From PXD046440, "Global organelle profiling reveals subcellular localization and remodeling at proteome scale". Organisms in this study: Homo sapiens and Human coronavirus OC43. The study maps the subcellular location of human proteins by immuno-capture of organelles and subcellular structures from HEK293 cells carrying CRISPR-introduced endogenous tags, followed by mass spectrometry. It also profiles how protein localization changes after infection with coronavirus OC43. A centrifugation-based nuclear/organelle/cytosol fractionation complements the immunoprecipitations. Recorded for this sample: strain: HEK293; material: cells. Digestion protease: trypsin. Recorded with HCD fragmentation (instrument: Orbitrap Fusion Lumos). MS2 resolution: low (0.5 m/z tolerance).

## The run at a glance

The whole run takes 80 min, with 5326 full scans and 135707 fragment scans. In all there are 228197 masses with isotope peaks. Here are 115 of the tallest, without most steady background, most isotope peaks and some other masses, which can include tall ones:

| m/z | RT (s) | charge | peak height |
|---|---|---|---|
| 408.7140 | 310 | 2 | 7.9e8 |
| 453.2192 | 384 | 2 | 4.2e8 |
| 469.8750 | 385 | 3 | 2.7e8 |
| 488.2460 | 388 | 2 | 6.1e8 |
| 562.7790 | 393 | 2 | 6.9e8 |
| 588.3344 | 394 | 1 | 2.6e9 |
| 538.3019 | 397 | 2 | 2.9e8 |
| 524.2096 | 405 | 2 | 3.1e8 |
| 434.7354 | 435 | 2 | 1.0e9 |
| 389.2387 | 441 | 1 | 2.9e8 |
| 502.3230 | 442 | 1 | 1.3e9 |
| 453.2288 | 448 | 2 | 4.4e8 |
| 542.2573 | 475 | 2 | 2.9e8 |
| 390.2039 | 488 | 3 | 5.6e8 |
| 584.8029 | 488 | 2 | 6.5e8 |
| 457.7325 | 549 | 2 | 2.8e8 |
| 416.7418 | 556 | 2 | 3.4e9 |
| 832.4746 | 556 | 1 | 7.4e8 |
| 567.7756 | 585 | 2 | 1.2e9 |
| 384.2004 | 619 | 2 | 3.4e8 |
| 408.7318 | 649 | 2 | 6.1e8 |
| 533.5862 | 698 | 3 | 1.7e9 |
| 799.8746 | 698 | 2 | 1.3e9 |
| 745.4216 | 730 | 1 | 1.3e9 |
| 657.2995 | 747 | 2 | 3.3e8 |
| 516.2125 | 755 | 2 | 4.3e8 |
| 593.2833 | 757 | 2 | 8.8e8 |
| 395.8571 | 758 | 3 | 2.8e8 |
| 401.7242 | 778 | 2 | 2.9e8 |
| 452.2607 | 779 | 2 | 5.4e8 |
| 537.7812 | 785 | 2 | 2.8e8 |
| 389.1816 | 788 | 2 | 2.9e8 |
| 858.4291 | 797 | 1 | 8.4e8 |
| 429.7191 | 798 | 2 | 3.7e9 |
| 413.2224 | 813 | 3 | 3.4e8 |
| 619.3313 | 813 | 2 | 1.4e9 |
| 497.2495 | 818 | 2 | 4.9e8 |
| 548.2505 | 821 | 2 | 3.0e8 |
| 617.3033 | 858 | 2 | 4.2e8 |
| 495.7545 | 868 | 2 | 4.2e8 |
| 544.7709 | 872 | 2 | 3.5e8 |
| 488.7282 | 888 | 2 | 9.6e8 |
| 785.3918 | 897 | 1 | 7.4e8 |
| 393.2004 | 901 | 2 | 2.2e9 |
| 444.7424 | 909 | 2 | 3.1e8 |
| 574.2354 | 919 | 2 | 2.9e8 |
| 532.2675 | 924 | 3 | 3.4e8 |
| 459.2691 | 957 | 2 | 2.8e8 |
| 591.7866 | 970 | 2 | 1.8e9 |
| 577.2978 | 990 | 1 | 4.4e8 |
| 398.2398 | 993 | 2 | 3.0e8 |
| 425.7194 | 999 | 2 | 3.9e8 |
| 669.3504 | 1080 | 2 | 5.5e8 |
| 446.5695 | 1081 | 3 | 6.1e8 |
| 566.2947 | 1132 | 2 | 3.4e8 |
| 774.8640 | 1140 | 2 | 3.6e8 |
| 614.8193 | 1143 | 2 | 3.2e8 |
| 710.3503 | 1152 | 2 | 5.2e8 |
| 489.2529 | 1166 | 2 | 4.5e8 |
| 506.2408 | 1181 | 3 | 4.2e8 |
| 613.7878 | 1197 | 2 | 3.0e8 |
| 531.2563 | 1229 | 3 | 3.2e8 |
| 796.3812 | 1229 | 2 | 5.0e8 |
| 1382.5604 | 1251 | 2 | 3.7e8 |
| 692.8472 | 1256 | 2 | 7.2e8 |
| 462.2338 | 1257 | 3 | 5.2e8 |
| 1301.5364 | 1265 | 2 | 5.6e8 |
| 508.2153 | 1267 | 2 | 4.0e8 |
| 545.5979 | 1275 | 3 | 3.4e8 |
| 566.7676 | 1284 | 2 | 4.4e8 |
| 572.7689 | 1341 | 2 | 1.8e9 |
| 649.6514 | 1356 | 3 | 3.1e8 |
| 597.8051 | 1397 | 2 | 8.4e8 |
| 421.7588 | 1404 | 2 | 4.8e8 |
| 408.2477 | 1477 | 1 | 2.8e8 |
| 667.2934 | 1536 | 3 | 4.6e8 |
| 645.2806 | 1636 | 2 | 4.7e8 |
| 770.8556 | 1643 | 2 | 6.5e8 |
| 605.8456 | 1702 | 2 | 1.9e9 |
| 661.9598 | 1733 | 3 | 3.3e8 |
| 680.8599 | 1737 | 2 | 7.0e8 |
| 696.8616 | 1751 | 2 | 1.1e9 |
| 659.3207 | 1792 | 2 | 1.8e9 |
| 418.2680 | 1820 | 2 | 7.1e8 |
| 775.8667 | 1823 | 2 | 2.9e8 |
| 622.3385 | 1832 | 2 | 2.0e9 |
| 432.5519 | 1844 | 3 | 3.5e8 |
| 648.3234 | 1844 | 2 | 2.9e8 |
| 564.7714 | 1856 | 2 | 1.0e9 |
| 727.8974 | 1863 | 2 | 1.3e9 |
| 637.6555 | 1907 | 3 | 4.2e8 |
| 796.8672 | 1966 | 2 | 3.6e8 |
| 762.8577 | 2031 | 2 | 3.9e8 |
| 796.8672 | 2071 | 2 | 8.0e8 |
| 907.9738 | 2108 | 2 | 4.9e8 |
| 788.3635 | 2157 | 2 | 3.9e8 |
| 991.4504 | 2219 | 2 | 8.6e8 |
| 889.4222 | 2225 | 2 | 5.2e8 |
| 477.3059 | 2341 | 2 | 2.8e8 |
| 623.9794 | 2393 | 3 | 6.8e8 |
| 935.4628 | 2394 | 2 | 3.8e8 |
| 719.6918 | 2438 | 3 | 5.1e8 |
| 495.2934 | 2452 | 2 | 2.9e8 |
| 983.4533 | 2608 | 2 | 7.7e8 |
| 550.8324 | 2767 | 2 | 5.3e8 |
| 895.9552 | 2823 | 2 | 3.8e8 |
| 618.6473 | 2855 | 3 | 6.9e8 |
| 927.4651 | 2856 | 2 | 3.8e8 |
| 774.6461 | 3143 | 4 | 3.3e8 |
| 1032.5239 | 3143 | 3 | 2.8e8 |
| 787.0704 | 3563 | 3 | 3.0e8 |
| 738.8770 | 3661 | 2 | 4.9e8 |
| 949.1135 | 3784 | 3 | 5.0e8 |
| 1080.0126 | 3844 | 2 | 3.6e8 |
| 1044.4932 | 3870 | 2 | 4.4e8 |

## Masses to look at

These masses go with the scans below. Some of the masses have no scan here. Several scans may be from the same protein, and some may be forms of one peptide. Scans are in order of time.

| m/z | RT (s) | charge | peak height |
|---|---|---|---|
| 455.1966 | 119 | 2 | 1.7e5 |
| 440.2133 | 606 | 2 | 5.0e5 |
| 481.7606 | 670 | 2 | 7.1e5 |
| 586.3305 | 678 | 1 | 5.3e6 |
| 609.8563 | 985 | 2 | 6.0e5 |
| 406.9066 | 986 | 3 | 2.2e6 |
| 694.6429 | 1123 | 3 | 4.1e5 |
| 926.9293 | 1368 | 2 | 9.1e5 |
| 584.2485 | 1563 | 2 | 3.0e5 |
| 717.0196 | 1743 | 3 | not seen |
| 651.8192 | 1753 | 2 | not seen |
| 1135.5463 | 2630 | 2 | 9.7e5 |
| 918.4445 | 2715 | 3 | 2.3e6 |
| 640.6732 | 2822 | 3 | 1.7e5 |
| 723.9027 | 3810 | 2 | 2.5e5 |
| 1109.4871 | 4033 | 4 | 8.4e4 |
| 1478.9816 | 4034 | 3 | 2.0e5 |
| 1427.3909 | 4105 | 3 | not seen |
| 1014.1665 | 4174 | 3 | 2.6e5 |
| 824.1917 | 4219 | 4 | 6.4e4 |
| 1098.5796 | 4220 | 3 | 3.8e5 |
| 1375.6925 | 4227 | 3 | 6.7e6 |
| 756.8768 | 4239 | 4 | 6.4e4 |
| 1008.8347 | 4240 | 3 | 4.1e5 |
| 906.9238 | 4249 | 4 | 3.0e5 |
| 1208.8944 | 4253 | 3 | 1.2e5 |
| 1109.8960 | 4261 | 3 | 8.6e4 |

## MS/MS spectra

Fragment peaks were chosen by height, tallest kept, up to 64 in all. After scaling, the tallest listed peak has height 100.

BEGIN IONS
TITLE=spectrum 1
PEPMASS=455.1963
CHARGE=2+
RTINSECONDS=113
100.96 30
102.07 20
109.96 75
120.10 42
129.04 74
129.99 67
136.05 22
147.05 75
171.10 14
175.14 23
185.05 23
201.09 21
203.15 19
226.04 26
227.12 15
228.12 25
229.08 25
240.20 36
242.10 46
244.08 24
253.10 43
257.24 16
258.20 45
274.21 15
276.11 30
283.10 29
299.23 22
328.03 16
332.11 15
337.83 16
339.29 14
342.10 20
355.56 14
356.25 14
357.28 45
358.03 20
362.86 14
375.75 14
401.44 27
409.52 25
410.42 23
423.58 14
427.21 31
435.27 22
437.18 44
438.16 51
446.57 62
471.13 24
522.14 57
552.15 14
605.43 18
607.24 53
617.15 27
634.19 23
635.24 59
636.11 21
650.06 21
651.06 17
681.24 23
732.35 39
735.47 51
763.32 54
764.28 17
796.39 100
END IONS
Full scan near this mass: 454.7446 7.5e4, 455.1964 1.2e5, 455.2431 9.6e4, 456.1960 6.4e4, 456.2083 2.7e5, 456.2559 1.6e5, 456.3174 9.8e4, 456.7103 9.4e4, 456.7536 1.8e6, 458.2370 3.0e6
ID: IDEM(+15.99)EEK
P(correct): 98%
From: Sarcolemmal membrane-associated protein (SLMAP, Q14BN4)
Fragment assignments: 129.04 = y1-H2O+, 147.05 = y1+, 201.09 = a2+, 229.08 = b2+, 276.11 = y2+, 358.03 = b3+, 446.57 = precursor-H2O++, 552.15 = y4+, 634.19 = b5+, 681.24 = y5+, 763.32 = b6+, 764.28 = b6+ 13C, 796.39 = y6+

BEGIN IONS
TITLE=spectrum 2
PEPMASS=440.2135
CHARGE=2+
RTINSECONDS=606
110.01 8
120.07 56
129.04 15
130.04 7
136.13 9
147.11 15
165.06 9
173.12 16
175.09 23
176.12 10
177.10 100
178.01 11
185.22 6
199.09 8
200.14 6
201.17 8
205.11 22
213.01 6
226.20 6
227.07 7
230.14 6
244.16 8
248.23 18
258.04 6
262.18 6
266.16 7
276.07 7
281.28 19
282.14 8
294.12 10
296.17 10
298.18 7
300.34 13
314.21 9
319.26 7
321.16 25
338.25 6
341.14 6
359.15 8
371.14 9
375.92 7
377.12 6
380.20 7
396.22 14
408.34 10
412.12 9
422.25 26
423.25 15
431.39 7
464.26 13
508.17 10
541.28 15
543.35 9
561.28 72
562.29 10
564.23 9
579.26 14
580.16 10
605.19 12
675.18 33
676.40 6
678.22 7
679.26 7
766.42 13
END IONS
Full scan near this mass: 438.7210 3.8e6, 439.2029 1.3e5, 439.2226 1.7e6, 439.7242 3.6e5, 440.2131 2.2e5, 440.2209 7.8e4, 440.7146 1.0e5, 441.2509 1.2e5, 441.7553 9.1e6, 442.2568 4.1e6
ID: GFNPSETK
P(correct): 99%
From: Centrosome-associated protein 350 (CEP350, Q5VT06)
Fragment assignments: 120.07 = imm F, 129.04 = y1-H2O+, 147.11 = y1+, 177.10 = a2+, 205.11 = b2+, 230.14 = y2-H2O+, 248.23 = y2+, 281.28 = y5++, 319.26 = b3+, 338.25 = y6++, 359.15 = y3-H2O+, 431.39 = precursor-H2O++, 464.26 = y4+, 561.28 = y5+, 562.29 = y5+ 13C, 675.18 = y6+

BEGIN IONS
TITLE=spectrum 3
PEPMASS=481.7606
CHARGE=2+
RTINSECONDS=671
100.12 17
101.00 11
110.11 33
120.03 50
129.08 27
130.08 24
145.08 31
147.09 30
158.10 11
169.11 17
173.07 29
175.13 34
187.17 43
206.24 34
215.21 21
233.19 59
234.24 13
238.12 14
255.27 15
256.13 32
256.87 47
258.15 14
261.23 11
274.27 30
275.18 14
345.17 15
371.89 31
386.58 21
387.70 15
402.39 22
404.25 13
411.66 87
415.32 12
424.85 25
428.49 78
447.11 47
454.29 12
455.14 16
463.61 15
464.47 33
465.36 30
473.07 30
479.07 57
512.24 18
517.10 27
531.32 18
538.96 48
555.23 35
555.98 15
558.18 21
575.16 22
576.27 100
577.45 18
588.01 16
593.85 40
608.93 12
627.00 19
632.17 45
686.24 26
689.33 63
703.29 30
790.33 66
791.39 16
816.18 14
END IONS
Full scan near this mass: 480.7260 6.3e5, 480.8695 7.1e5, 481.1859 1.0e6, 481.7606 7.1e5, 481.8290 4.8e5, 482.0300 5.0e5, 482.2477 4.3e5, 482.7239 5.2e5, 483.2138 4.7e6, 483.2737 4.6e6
ID: ATTLESNVK
P(correct): 99%
From: Centrosome-associated protein 350 (CEP350, Q5VT06)
Fragment assignments: 129.08 = y1-H2O+, 145.08 = a2+, 147.09 = y1+, 173.07 = b2+, 256.13 = b3-H2O+, 345.17 = y6++, 447.11 = y4+, 576.27 = y5+, 577.45 = y5+ 13C, 689.33 = y6+, 790.33 = y7+, 791.39 = y7+ 13C

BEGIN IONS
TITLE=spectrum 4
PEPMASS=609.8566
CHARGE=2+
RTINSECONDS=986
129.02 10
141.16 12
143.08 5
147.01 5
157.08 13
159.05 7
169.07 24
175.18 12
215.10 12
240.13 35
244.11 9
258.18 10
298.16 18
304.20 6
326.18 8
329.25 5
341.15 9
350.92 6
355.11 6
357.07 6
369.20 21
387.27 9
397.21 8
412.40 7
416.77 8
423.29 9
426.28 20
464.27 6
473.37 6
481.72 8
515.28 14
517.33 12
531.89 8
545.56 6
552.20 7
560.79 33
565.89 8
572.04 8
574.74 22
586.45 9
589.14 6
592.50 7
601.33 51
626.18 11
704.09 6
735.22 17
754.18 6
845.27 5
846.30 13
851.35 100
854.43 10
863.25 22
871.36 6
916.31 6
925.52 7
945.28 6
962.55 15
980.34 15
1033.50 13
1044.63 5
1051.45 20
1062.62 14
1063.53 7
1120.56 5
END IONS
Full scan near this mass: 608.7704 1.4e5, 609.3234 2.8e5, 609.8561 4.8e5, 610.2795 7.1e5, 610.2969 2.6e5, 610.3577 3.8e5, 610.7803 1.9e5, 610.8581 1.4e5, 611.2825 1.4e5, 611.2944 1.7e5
ID: RHAPLEQLVR
P(correct): 99%
From: Numb-like protein (NUMBL, Q9Y6R0)
Fragment assignments: 129.02 = a1+, 157.08 = y1-H2O+, 175.18 = y1+, 369.20 = y3-H2O+, 387.27 = y3+, 416.77 = b7++, 515.28 = y4+, 531.89 = y9++, 601.33 = precursor-H2O++, 854.43 = y7+, 925.52 = y8+, 1062.62 = y9+, 1063.53 = y9+ 13C

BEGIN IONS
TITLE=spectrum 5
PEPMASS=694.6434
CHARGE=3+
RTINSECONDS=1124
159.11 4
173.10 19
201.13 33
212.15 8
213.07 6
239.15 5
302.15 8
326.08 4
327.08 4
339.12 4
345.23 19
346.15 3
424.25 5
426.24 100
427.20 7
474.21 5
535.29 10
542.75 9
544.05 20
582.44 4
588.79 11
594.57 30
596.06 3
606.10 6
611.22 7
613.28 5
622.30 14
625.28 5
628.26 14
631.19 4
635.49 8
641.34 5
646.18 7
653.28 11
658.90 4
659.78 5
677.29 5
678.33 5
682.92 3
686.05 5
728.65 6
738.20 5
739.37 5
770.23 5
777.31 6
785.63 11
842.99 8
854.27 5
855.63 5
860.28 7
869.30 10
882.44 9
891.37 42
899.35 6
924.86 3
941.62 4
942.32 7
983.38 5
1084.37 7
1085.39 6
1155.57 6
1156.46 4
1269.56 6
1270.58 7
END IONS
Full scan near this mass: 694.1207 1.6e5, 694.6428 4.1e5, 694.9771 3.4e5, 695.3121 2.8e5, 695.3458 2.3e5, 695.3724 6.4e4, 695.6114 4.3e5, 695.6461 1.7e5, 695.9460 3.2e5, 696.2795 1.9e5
ID: AETPNNWNATEDQHEPTK
P(correct): 99%
From: Paraneoplastic antigen-like protein 8A (PNMA8A, Q86V59)
Fragment assignments: 159.11 = imm W, 173.10 = a2+ or y3++, 201.13 = b2+, 302.15 = b3+, 345.23 = y3+, 474.21 = y4+, 542.75 = y9++, 594.57 = y15+++, 611.22 = y5+, 622.30 = y16-H2O+++ or y16-NH3+++, 628.26 = y16+++, 635.49 = y11++, 739.37 = y6+, 785.63 = y13++, 854.27 = y7+, 869.30 = b15++, 891.37 = y15++, 941.62 = y16++, 983.38 = y8+, 1084.37 = y9+, 1155.57 = y10+, 1156.46 = y10+ 13C, 1269.56 = y11+

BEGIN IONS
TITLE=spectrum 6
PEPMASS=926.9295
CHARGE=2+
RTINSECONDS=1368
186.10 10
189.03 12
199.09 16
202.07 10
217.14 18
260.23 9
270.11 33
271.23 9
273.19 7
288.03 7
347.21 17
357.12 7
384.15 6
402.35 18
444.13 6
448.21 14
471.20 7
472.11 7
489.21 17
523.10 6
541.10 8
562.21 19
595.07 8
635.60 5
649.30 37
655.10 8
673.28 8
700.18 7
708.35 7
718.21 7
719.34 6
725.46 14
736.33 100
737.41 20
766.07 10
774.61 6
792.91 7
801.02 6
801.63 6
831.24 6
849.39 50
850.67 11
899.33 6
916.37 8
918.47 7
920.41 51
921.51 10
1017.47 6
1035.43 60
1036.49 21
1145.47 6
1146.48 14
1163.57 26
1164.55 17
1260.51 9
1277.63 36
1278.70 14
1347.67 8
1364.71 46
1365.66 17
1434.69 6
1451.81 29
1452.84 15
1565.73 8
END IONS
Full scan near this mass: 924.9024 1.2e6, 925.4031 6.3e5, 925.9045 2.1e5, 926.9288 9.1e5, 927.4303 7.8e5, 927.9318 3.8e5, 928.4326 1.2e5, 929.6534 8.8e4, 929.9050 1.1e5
ID: DTANSSNQDALSSNTSLK
P(correct): 99%
From: ER membrane protein complex subunit 5 (MMGT1, Q8N4V1)
Fragment assignments: 189.03 = a2+, 199.09 = b2-H2O+, 217.14 = b2+, 260.23 = y2+, 270.11 = b3-H2O+, 288.03 = b3+, 347.21 = y3+, 384.15 = b4-H2O+, 402.35 = b4+, 448.21 = y4+, 471.20 = b5-H2O+, 489.21 = b5+, 562.21 = y5+, 649.30 = y6+, 673.28 = b7-NH3+, 718.21 = y7-H2O+, 736.33 = y7+, 737.41 = y7+ 13C, 849.39 = y8+, 916.37 = b9-NH3+, 920.41 = y9+, 921.51 = y9+ 13C, 1017.47 = y10-H2O+, 1035.43 = y10+, 1036.49 = y10+ 13C, 1145.47 = y11-H2O+, 1146.48 = y11-NH3+, 1163.57 = y11+, 1164.55 = y11+ 13C, 1260.51 = y12-NH3+, 1277.63 = y12+, 1278.70 = y12+ 13C, 1347.67 = y13-NH3+, 1364.71 = y13+, 1365.66 = y13+ 13C, 1434.69 = y14-NH3+, 1451.81 = y14+, 1452.84 = y14+ 13C

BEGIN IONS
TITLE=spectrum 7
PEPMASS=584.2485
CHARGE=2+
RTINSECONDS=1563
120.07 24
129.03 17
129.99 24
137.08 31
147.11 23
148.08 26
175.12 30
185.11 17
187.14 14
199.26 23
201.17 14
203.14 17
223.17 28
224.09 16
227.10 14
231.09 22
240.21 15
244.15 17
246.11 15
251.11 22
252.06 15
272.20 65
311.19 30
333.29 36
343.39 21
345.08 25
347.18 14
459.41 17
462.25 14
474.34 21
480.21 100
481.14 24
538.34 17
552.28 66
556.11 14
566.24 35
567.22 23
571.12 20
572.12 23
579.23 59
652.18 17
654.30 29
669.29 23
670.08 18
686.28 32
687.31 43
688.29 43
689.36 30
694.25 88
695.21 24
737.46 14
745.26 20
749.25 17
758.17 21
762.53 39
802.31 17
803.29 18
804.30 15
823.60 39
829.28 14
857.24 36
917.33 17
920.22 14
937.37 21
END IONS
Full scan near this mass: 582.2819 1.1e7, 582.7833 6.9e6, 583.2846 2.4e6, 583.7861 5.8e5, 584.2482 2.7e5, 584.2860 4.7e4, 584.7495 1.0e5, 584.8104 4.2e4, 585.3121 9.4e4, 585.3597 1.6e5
ID: DDNEDVFSAR
P(correct): 99%
From: Centrosome-associated protein 350 (CEP350, Q5VT06)
Fragment assignments: 120.07 = imm F, 175.12 = y1+, 203.14 = a2+, 231.09 = b2+, 246.11 = y2+, 333.29 = y3+, 345.08 = b3+, 462.25 = y4-H2O+, 480.21 = y4+, 481.14 = y4+ 13C, 571.12 = b5-H2O+, 572.12 = b5-NH3+, 579.23 = y5+, 694.25 = y6+, 695.21 = y6+ 13C, 823.60 = y7+, 937.37 = y8+

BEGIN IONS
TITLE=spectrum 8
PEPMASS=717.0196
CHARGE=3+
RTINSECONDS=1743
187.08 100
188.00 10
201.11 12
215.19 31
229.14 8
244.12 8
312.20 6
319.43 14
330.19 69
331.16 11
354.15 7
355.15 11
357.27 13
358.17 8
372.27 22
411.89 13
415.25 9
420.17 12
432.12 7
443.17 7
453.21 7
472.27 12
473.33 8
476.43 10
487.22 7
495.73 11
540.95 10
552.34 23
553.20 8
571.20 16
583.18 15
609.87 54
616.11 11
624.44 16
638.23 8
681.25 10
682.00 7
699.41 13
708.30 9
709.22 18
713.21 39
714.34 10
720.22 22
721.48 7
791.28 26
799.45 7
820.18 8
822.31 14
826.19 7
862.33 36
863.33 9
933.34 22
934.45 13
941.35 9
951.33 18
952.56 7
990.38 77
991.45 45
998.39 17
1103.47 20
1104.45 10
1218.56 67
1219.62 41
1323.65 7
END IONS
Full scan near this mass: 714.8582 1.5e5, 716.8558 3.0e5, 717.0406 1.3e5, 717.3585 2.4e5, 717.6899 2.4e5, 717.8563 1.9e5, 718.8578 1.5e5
ID: RPGQAQALEEAGDLPEDPQK
P(correct): 99%
From: Solute carrier family 38 member 10 (SLC38A10, Q9HBR0)
Fragment assignments: 187.08 = y3++, 244.12 = y4++, 354.15 = y3-H2O+, 355.15 = b7++ or y3-NH3+, 357.27 = y6++, 411.89 = b8++, 476.43 = b9++, 487.22 = y4+, 540.95 = b10++, 616.11 = y5+, 638.23 = b6+, 681.25 = a7+, 709.22 = b7+, 713.21 = y6+, 714.34 = y6+ 13C, 820.18 = y15++, 822.31 = b8+, 826.19 = y7+, 933.34 = b9-H2O+, 934.45 = b9-H2O+ 13C, 941.35 = y8+, 951.33 = b9+, 998.39 = y9+, 1323.65 = b13+

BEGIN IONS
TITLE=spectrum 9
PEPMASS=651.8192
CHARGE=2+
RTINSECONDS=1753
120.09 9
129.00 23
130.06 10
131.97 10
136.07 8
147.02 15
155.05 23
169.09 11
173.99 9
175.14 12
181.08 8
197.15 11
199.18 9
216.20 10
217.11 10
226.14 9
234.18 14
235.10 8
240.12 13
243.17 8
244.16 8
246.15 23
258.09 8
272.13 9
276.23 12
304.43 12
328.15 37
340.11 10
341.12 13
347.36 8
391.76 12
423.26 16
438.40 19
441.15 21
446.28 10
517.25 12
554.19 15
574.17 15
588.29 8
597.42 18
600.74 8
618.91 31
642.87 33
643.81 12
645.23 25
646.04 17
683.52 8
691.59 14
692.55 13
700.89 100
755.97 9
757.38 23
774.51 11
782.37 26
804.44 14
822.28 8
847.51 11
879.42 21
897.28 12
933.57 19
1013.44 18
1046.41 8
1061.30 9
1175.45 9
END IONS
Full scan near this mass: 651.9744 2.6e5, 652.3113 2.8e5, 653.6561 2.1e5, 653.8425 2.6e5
ID: EC(+57.02)SSLEHLLSK
P(correct): 90%
From: Sarcolemmal membrane-associated protein (SLMAP, Q14BN4)
Fragment assignments: 129.00 = y1-H2O+, 147.02 = y1+, 216.20 = y2-H2O+, 234.18 = y2+, 272.13 = b2-H2O+, 347.36 = y3+, 597.42 = y5+, 642.87 = precursor-H2O++, 822.28 = y7-NH3+, 1013.44 = y9+

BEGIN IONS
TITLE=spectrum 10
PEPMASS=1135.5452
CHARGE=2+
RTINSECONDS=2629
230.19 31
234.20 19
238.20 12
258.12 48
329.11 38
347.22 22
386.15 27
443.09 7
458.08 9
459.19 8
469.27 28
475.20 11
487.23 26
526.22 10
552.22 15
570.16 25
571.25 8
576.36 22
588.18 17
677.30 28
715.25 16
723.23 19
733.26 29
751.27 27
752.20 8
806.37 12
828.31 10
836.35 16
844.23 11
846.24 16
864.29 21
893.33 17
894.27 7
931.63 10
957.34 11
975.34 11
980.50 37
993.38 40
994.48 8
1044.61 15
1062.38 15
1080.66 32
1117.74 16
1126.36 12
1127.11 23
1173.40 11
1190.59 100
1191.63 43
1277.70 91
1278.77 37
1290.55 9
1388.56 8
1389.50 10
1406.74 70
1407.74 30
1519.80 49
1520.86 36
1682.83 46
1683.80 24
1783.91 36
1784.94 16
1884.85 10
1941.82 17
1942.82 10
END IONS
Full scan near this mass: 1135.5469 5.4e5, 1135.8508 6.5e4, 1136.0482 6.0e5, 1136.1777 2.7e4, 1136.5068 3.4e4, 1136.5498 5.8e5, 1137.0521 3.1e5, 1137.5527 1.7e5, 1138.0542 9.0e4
ID: PC(+57.02)AGTTYLESPLSSETTQLSK
P(correct): 99%
From: Small ribosomal subunit protein uS17m (MRPS17, Q9Y2R5)
Fragment assignments: 230.19 = a2+, 234.20 = y2+, 258.12 = b2+, 329.11 = b3+, 347.22 = y3+, 386.15 = b4+, 469.27 = b5-H2O+, 475.20 = y4+, 487.23 = b5+, 570.16 = b6-H2O+, 571.25 = b6-H2O+ 13C, 576.36 = y5+, 588.18 = b6+, 677.30 = y6+, 723.23 = a7+, 733.26 = b7-H2O+, 751.27 = b7+, 752.20 = b7+ 13C, 806.37 = y7+, 836.35 = a8+, 846.24 = b8-H2O+, 864.29 = b8+, 893.33 = y8+, 894.27 = y8+ 13C, 975.34 = b9-H2O+, 980.50 = y9+, 993.38 = b9+, 994.48 = b9+ 13C, 1062.38 = b10-H2O+, 1080.66 = b10+, 1126.36 = precursor-H2O++, 1190.59 = y11+, 1191.63 = y11+ 13C, 1277.70 = y12+, 1278.77 = y12+ 13C, 1290.55 = b12+, 1406.74 = y13+, 1407.74 = y13+ 13C, 1519.80 = y14+, 1520.86 = y14+ 13C, 1682.83 = y15+, 1683.80 = y15+ 13C, 1783.91 = y16+, 1784.94 = y16+ 13C, 1884.85 = y17+

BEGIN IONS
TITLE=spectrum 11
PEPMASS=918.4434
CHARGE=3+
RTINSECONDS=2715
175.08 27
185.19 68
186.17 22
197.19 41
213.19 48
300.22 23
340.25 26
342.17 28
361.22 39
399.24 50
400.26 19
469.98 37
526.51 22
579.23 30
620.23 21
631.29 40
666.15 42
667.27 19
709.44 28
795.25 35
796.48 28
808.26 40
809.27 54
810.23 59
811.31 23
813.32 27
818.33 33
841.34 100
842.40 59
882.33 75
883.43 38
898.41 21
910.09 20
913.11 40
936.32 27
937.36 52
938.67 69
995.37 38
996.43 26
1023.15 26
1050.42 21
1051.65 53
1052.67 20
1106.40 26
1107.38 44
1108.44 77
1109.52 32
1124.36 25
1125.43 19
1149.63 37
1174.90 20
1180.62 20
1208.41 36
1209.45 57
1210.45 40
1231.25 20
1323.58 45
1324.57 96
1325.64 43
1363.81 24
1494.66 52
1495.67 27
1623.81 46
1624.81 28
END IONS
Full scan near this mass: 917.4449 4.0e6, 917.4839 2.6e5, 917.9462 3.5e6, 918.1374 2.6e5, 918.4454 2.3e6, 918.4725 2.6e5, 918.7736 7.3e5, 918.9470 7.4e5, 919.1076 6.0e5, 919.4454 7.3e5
ID: no reliable match

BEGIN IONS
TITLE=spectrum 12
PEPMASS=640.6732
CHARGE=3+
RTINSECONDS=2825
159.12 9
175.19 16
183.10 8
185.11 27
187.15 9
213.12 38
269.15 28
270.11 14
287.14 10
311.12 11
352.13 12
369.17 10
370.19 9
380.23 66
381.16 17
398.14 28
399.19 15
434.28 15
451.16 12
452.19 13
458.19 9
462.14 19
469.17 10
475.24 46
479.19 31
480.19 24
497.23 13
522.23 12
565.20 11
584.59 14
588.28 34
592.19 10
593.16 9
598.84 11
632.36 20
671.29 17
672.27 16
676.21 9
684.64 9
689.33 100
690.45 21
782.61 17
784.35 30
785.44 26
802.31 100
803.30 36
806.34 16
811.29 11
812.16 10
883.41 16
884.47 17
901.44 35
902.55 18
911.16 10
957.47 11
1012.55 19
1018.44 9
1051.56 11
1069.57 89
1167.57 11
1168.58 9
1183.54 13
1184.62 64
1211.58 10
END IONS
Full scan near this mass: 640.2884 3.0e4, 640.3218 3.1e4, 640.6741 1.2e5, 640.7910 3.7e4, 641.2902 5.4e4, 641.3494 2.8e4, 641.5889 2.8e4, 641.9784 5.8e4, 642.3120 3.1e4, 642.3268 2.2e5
ID: VSLGPVSYVLVDSEDGRK
P(correct): 99%
From: Paraneoplastic antigen-like protein 8A (PNMA8A, Q86V59)
Fragment assignments: 159.12 = a2+, 187.15 = b2+, 452.19 = b9++, 458.19 = y4-NH3+, 475.24 = y4+, 522.23 = y14+++, 684.64 = y12++, 782.61 = y14++, 806.34 = y7+, 811.29 = y15++, 884.47 = b9-H2O+, 911.16 = y17++, 1018.44 = y9+

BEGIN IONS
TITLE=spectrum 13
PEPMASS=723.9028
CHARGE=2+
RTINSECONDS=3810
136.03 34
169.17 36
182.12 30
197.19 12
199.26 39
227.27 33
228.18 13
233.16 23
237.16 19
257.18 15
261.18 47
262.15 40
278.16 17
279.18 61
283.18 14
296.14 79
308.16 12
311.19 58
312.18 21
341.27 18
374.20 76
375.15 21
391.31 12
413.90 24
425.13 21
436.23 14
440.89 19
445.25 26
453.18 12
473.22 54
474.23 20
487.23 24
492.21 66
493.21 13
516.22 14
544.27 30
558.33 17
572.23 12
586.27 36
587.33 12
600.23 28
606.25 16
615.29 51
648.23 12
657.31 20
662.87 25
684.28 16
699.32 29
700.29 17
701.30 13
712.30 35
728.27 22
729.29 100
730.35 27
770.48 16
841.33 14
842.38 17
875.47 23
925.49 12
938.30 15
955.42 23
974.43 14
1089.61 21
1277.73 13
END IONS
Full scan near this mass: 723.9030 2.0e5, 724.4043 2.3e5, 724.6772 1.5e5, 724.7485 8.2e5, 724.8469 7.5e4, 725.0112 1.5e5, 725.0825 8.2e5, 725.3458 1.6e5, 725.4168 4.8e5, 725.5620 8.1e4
ID: LLPYLVAANPVNY
P(correct): 99%
From: 18S rRNA aminocarboxypropyltransferase (TSR3, Q9UJK0)
Fragment assignments: 136.03 = imm Y, 182.12 = y1+, 199.26 = a2+, 227.27 = b2+, 278.16 = y2-H2O+, 296.14 = y2+ or a3+, 487.23 = b4+, 492.21 = y4+, 493.21 = y4+ 13C, 572.23 = a5+, 600.23 = b5+, 606.25 = y5+, 699.32 = b6+, 770.48 = b7+, 841.33 = b8+, 955.42 = b9+

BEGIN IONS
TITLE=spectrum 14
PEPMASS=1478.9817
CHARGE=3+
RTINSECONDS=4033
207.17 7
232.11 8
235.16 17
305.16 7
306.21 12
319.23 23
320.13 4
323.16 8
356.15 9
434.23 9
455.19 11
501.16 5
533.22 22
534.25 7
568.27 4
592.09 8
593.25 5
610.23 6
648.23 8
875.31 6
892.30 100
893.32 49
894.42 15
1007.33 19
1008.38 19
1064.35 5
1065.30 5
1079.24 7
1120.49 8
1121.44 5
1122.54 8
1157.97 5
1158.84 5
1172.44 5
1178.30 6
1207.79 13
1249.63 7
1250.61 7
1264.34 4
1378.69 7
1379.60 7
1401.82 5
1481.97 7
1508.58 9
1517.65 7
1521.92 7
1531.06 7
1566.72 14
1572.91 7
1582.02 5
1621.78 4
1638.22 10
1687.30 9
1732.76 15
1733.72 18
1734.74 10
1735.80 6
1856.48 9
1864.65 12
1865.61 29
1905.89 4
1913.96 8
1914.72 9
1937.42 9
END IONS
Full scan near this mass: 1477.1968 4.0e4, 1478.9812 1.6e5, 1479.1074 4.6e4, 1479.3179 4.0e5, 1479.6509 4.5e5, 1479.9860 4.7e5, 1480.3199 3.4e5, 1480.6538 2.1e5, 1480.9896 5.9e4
ID: YAAC(+57.02)GSPEEVLQAEQEFLANAKES(+79.97)PQEEEIDPFDVDSGR
P(correct): 90%
From: 18S rRNA aminocarboxypropyltransferase (TSR3, Q9UJK0)
Fragment assignments: 207.17 = a2+, 232.11 = y2+, 235.16 = b2+, 306.21 = b3+, 319.23 = y3+, 434.23 = y4+, 533.22 = y5+, 534.25 = y5+ 13C, 610.23 = b6+, 648.23 = y6+, 875.31 = y8-NH3+, 892.30 = y8+, 893.32 = y8+ 13C, 1007.33 = y9+, 1064.35 = b10+, 1120.49 = y10+, 1121.44 = y10+ 13C, 1122.54 = y20-H3PO4++, 1157.97 = y21-H3PO4++, 1249.63 = y11+, 1250.61 = y11+ 13C, 1378.69 = y12+, 1379.60 = y12+ 13C, 1401.82 = y24++, 1732.76 = y15+, 1733.72 = y15+ 13C, 1864.65 = y33-H3PO4++ or y32++

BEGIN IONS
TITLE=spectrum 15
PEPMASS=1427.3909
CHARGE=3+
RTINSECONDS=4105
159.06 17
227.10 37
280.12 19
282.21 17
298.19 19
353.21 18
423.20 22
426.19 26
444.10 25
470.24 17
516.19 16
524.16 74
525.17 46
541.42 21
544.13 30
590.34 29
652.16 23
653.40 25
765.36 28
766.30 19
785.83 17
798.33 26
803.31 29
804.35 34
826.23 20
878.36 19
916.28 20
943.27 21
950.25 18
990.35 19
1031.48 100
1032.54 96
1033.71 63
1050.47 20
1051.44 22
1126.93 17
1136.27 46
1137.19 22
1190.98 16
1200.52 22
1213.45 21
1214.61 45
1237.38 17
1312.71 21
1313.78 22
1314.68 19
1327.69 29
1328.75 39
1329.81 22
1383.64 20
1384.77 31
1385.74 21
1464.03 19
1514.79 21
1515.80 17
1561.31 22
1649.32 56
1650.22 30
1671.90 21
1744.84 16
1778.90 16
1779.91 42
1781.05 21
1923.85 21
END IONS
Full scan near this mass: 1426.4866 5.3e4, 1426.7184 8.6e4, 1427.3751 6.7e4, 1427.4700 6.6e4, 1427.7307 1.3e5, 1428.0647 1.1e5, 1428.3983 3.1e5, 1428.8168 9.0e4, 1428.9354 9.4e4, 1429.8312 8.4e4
ID: RALEAFDLDPAQWGVNVQPYSGSPANLAVYTALLQPHDR
P(correct): 90%
From: Serine hydroxymethyltransferase, mitochondrial (SHMT2, P34897)
Fragment assignments: 159.06 = imm W, 470.24 = b4+, 516.19 = b9++, 524.16 = y4+, 652.16 = y5+, 765.36 = y6+, 785.83 = b14++, 803.31 = b7+, 878.36 = y7+, 916.28 = b8+, 1031.48 = b9+, 1050.47 = y9+, 1051.44 = y29+++, 1136.27 = b20++, 1213.45 = y10+, 1312.71 = y11+, 1327.69 = b12+, 1383.64 = y12+, 1778.90 = y16+

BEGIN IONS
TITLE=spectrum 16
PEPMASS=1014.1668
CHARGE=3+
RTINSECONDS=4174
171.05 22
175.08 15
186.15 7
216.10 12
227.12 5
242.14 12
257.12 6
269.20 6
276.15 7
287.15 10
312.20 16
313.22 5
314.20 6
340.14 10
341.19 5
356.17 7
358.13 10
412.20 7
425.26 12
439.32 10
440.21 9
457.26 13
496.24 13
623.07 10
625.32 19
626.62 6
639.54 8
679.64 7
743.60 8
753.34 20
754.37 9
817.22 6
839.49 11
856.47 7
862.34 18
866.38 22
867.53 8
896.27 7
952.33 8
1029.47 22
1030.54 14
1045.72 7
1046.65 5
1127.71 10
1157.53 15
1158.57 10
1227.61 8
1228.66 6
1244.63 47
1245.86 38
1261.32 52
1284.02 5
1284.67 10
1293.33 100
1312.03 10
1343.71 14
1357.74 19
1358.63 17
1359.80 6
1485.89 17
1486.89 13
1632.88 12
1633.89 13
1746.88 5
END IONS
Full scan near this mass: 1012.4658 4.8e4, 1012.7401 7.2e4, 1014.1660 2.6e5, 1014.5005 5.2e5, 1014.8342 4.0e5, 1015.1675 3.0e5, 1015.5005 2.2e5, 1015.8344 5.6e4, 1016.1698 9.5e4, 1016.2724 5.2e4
ID: VAANTPSM(+15.99)YSQELFQLSQYLQEALHR
P(correct): 99%
From: Sarcolemmal membrane-associated protein (SLMAP, Q14BN4)
Fragment assignments: 171.05 = b2+, 175.08 = y1+, 242.14 = b3+, 312.20 = y2+, 356.17 = b4+, 425.26 = y3+, 457.26 = b5+, 496.24 = y4+, 623.07 = y10++, 625.32 = y5+, 743.60 = y12++, 753.34 = y6+, 754.37 = y6+ 13C, 817.22 = y13++, 862.34 = y21+++, 866.38 = y7+, 867.53 = y7+ 13C, 1029.47 = y8+, 1030.54 = y8+ 13C, 1045.72 = y17++, 1157.53 = y9+, 1158.57 = y9+ 13C, 1227.61 = y10-NH3+, 1228.66 = y10-NH3+ 13C, 1244.63 = y10+, 1357.74 = y11+, 1358.63 = y11+ 13C, 1485.89 = y12+, 1486.89 = y12+ 13C, 1632.88 = y13+, 1633.89 = y13+ 13C

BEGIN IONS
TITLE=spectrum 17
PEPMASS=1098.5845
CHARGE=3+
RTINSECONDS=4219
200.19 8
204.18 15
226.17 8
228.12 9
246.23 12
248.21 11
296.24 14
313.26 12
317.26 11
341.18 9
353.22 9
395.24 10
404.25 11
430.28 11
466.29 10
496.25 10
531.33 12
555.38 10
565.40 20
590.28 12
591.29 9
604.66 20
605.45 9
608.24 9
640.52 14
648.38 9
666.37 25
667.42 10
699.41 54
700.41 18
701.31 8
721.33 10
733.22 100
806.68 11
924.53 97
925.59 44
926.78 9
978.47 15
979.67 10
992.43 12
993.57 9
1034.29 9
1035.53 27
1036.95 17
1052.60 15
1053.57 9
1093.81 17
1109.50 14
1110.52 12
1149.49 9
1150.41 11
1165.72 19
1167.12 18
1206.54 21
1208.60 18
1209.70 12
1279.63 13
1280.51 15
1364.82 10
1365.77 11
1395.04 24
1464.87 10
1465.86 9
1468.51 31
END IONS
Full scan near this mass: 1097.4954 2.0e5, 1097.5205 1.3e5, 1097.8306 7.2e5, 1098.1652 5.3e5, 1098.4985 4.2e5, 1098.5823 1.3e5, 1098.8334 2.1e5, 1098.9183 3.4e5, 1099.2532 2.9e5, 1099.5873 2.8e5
ID: VPVVGITPSQMVANAFC(+57.02)SAAQLQPQPATLLGK
P(correct): 98%
From: Numb-like protein (NUMBL, Q9Y6R0)
Fragment assignments: 204.18 = y2+, 296.24 = b3+, 317.26 = y3+, 395.24 = b4+, 430.28 = y4+, 531.33 = y5+, 565.40 = b6+, 648.38 = b7-H2O+, 666.37 = b7+, 667.42 = b7+ 13C, 699.41 = y7+, 700.41 = y7+ 13C, 733.22 = b15++, 806.68 = b16++, 924.53 = y9+, 925.59 = y9+ 13C, 978.47 = b10+, 979.67 = b10+ 13C, 1052.60 = y10+, 1053.57 = y10+ 13C, 1109.50 = b11+, 1110.52 = b11+ 13C, 1165.72 = y11+, 1208.60 = b12+, 1209.70 = b12+ 13C, 1279.63 = b13+, 1364.82 = y13+, 1464.87 = b15+, 1465.86 = b15+ 13C

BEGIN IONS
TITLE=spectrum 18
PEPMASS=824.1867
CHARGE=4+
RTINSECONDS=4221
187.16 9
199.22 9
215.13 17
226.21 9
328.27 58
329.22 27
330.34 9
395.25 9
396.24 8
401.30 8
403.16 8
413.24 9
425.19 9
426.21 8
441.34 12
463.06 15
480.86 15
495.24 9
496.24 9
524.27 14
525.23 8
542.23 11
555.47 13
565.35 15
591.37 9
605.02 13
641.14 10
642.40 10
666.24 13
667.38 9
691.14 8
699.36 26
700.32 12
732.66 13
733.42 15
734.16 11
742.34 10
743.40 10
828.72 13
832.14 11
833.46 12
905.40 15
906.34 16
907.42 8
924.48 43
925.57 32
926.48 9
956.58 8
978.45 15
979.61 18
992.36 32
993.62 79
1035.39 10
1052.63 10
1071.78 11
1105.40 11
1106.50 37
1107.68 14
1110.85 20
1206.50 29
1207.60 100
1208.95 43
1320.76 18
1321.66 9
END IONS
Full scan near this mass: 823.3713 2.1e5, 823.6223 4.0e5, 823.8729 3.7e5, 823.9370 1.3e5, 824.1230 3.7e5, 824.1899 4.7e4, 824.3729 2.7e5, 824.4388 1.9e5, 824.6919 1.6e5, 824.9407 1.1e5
Same neutral mass as scan 17, in a different charge state and at about the same time. Shared peaks include scan 17's b4+, b6+, b7+, b10+, y7+, y9+ and y10+.
ID: VPVVGITPSQMVANAFC(+57.02)SAAQLQPQPATLLGK
P(correct): 90%
From: Numb-like protein (NUMBL, Q9Y6R0)
Fragment assignments: 395.25 = b4+, 413.24 = y4-NH3+, 565.35 = b6+, 666.24 = b7+, 699.36 = y7+, 700.32 = y7+ 13C, 924.48 = y9+, 925.57 = y9+ 13C, 956.58 = b19-H2O++, 978.45 = b10+, 1052.63 = y10+

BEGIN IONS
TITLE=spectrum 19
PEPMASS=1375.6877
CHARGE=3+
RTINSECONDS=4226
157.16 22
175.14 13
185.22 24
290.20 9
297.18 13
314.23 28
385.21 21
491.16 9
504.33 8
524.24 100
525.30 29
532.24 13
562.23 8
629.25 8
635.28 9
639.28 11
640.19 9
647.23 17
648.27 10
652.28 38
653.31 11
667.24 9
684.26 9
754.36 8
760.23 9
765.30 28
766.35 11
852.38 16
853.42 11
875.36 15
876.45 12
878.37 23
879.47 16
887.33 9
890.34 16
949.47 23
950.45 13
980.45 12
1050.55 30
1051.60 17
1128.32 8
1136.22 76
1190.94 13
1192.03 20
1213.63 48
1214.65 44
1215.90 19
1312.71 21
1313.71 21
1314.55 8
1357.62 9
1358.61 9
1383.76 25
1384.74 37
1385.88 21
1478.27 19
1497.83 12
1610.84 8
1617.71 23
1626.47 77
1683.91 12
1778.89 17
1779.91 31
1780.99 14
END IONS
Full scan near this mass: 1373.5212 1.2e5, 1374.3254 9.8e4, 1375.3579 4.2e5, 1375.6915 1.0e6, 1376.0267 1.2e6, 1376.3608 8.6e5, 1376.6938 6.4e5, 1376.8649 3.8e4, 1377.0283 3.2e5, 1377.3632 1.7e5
ID: ALEAFDLDPAQWGVNVQPYSGSPAN(+0.98)LAVYTALLQPHDR
P(correct): 45%
Could also be: ALEAFDLDPAQWGVNVQPYSGSPANLAVYTALLQPHDR selected as M+1 - 30%; ALEAFDLDPAQWGVNVQPYSGSPANLAVYTALLQ(+0.98)PHDR - 5%
From: Serine hydroxymethyltransferase, mitochondrial (SHMT2, P34897), if the peptide is right
Fragment assignments under the best match: 157.16 = a2+, 175.14 = y1+, 185.22 = b2+, 290.20 = y2+, 314.23 = b3+, 385.21 = b4+, 524.24 = y4+, 525.30 = y4+ 13C, 532.24 = b5+, 629.25 = b6-H2O+, 635.28 = y5-NH3+, 647.23 = b6+, 652.28 = y5+, 653.31 = y5+ 13C, 760.23 = b7+, 765.30 = y6+, 766.35 = y6+ 13C, 875.36 = b8+, 878.37 = y7+, 879.47 = y7+ 13C, 949.47 = y8+, 950.45 = y8+ 13C, 1050.55 = y9+, 1051.60 = y9+ 13C, 1136.22 = y21++, 1213.63 = y10+, 1214.65 = y10+ 13C, 1312.71 = y11+, 1313.71 = y11+ 13C, 1357.62 = b12+, 1358.61 = b12+ 13C, 1383.76 = y12+, 1384.74 = y26++, 1779.91 = y16+, 1780.99 = y16+ 13C

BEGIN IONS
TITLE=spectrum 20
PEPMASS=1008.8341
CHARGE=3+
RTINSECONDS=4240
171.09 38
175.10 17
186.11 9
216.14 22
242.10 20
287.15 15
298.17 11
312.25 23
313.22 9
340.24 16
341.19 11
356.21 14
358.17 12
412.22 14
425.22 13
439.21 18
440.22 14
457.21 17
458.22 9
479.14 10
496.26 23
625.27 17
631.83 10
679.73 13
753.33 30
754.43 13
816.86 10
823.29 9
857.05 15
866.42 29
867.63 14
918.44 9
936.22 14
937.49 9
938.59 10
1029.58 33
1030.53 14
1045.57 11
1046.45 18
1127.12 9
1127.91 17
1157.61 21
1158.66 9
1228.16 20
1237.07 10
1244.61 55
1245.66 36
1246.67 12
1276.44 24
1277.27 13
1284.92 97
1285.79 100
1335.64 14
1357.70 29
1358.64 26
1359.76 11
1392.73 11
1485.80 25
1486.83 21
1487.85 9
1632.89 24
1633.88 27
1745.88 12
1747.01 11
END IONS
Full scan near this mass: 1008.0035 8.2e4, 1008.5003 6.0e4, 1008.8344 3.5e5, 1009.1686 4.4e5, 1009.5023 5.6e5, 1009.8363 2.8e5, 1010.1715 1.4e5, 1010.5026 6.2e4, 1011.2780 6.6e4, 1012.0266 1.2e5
Compared with scan 16, the neutral mass is about 16.00 Da lighter. The peaks in common include that scan's y8+, y9+, y10+, y11+, y12+, y13+, y13++ and y17++. Moved by the same mass, divided by the ion's charge: that scan's y21+++ to 857.05.
ID: VAANTPSMYSQELFQLSQYLQEALHR
P(correct): 99%
From: Sarcolemmal membrane-associated protein (SLMAP, Q14BN4)
Fragment assignments: 171.09 = b2+, 175.10 = y1+, 242.10 = b3+, 312.25 = y2+, 356.21 = b4+, 425.22 = y3+, 439.21 = b5-H2O+, 457.21 = b5+, 496.26 = y4+, 625.27 = y5+, 753.33 = y6+, 754.43 = y6+ 13C, 816.86 = y13++, 857.05 = y21+++, 866.42 = y7+, 918.44 = b9-NH3+, 1029.58 = y8+, 1030.53 = y8+ 13C, 1045.57 = y17++, 1127.12 = y18++, 1157.61 = y9+, 1158.66 = y9+ 13C, 1244.61 = y10+, 1245.66 = y10+ 13C, 1284.92 = y21++, 1335.64 = y22++, 1357.70 = y11+, 1358.64 = y11+ 13C, 1485.80 = y12+, 1486.83 = y12+ 13C, 1632.89 = y13+, 1633.88 = y13+ 13C, 1745.88 = y14+, 1747.01 = y14+ 13C

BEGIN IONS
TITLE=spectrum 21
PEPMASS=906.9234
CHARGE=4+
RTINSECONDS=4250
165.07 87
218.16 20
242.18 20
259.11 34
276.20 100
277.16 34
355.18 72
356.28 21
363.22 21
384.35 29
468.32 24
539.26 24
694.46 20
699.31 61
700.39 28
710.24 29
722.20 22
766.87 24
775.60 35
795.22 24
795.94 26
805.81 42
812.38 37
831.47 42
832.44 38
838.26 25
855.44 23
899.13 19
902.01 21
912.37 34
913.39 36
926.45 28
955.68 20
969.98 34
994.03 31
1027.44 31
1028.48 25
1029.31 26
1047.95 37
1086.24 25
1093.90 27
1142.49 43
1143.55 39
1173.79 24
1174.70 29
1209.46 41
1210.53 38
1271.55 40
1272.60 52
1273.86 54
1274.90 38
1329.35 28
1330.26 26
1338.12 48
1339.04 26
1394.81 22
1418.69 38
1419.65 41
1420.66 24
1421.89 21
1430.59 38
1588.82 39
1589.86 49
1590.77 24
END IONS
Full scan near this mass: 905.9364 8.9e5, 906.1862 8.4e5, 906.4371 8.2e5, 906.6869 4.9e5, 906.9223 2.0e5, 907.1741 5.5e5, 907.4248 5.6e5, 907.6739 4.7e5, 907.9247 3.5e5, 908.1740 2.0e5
ID: unassigned

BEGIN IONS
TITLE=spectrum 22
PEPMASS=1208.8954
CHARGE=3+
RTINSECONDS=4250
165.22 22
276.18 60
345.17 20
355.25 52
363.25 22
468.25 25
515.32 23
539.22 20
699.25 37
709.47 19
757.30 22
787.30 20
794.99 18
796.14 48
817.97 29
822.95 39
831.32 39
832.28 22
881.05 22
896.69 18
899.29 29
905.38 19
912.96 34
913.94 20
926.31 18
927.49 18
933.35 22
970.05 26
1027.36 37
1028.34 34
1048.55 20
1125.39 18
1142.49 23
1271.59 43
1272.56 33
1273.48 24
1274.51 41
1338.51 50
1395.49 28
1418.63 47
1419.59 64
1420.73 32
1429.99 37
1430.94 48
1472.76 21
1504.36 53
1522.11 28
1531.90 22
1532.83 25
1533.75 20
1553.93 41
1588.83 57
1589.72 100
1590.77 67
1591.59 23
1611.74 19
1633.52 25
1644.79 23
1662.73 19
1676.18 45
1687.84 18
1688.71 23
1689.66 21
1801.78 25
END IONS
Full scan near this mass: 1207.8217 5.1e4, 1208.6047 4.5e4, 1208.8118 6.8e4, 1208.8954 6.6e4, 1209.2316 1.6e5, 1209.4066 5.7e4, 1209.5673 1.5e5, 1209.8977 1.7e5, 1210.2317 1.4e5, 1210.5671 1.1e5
ID: FQSSAVM(+15.99)ALQEAC(+57.02)EAYLVGLFEDTNLC(+57.02)AIHAK with a sodium ion in place of a proton (+21.982 Da); the site is not settled
P(correct): 90%
From: Histone H3.1 (H3C1, P68431)
Fragment assignments: 276.18 = b2+, 345.17 = b3-H2O+, 355.25 = y3+, 363.25 = b3+, 468.25 = y4+, 539.22 = y5+, 699.25 = y6+, 794.99 = y14++, 831.32 = b15++, 912.96 = b16++, 1027.36 = y9+, 1142.49 = y10+, 1271.59 = y11+, 1272.56 = y11+ 13C, 1418.63 = y12+, 1429.99 = y25++, 1531.90 = y13+, 1532.83 = y13+ 13C, 1588.83 = y14+, 1687.84 = y15+, 1688.71 = y15+ 13C

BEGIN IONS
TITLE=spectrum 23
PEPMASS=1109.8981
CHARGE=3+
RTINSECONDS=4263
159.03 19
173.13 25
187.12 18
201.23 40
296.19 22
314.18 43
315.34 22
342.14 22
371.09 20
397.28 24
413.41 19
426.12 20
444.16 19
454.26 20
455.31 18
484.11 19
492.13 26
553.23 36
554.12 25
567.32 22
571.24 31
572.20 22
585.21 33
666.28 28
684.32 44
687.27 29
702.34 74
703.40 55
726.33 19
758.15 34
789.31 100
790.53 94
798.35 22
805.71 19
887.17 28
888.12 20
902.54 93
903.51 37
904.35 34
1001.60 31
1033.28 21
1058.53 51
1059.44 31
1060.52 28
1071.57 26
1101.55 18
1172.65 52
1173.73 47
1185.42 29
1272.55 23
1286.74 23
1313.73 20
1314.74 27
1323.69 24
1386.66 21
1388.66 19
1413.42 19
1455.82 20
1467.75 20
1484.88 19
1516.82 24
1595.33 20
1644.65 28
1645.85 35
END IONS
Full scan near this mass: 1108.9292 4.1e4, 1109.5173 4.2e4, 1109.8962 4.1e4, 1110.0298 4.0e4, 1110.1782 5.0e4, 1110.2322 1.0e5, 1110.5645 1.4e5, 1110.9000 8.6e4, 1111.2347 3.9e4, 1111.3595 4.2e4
ID: SLLVTGIPEDC(+57.02)GQAEIEETLNGVLSPLGPYR
P(correct): 99%
From: Paraneoplastic antigen-like protein 8A (PNMA8A, Q86V59)
Fragment assignments: 173.13 = a2+, 201.23 = b2+, 296.19 = b3-H2O+, 314.18 = b3+, 413.41 = b4+, 492.13 = y4+, 553.23 = b6-H2O+, 571.24 = b6+, 666.28 = b7-H2O+, 684.32 = b7+, 702.34 = y6+, 789.31 = y7+, 902.54 = y8+, 903.51 = y8+ 13C, 1001.60 = y9+, 1058.53 = y10+, 1059.44 = y10+ 13C, 1172.65 = y11+, 1173.73 = y11+ 13C, 1185.42 = b11+, 1313.73 = b25++ or y24-H2O++, 1386.66 = y13+, 1644.65 = y15+

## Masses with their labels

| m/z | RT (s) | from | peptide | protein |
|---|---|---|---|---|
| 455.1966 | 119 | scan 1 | IDEM(+15.99)EEK | SLMAP |
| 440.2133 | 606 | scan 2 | GFNPSETK | CEP350 |
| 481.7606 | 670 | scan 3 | ATTLESNVK | CEP350 |
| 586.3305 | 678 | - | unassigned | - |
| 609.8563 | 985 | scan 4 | RHAPLEQLVR | NUMBL |
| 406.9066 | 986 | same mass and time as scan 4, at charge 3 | RHAPLEQLVR | NUMBL |
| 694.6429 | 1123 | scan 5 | AETPNNWNATEDQHEPTK | PNMA8A |
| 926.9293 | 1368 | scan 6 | DTANSSNQDALSSNTSLK | MMGT1 |
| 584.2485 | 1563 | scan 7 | DDNEDVFSAR | CEP350 |
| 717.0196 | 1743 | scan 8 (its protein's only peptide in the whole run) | RPGQAQALEEAGDLPEDPQK | SLC38A10 (rests on one peptide) |
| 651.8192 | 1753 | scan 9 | EC(+57.02)SSLEHLLSK | SLMAP |
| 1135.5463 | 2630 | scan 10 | PC(+57.02)AGTTYLESPLSSETTQLSK | MRPS17 |
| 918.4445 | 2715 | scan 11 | unassigned | - |
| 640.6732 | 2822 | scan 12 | VSLGPVSYVLVDSEDGRK | PNMA8A |
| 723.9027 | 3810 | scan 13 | LLPYLVAANPVNY | TSR3 |
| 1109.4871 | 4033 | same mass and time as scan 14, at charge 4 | YAAC(+57.02)GSPEEVLQAEQEFLANAKES(+79.97)PQEEEIDPFDVDSGR | TSR3 |
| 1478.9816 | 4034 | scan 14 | YAAC(+57.02)GSPEEVLQAEQEFLANAKES(+79.97)PQEEEIDPFDVDSGR | TSR3 |
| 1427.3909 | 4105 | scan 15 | RALEAFDLDPAQWGVNVQPYSGSPANLAVYTALLQPHDR | SHMT2 |
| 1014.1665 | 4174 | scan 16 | VAANTPSM(+15.99)YSQELFQLSQYLQEALHR | SLMAP |
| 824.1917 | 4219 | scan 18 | VPVVGITPSQMVANAFC(+57.02)SAAQLQPQPATLLGK | NUMBL |
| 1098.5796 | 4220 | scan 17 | VPVVGITPSQMVANAFC(+57.02)SAAQLQPQPATLLGK | NUMBL |
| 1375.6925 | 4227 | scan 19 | ALEAFDLDPAQWGVNVQPYSGSPAN(+0.98)LAVYTALLQPHDR (only a guess) | SHMT2, if the peptide is right |
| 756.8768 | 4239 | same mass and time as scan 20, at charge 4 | VAANTPSMYSQELFQLSQYLQEALHR | SLMAP |
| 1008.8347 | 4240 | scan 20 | VAANTPSMYSQELFQLSQYLQEALHR | SLMAP |
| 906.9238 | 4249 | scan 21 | unassigned | - |
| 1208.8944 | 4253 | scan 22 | FQSSAVM(+15.99)ALQEAC(+57.02)EAYLVGLFEDTNLC(+57.02)AIHAK with a sodium ion in place of a proton (+21.982 Da); the site is not settled | H3C1 |
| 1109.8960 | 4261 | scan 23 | SLLVTGIPEDC(+57.02)GQAEIEETLNGVLSPLGPYR | PNMA8A |

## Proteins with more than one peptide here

- Scans 1, 9, 16 and 20: 3 peptides of Sarcolemmal membrane-associated protein (SLMAP, Q14BN4). These scans cover residues 153-178, 346-352 and 391-401 of its 828 residues.
- Scans 2, 3 and 7: 3 peptides of Centrosome-associated protein 350 (CEP350, Q5VT06). These scans cover residues 109-117, 340-347 and 883-892 of its 3117 residues.
- Scans 4, 17 and 18: 2 peptides of Numb-like protein (NUMBL, Q9Y6R0). These scans cover residues 293-302 and 505-536 of its 609 residues.
- Scans 5, 12 and 23: 3 peptides of Paraneoplastic antigen-like protein 8A (PNMA8A, Q86V59). These scans cover residues 24-54, 212-229 and 367-384 of its 439 residues.
- Scans 13 and 14: 2 peptides of 18S rRNA aminocarboxypropyltransferase (TSR3, Q9UJK0). These scans cover residues 144-156 and 205-243 of its 312 residues.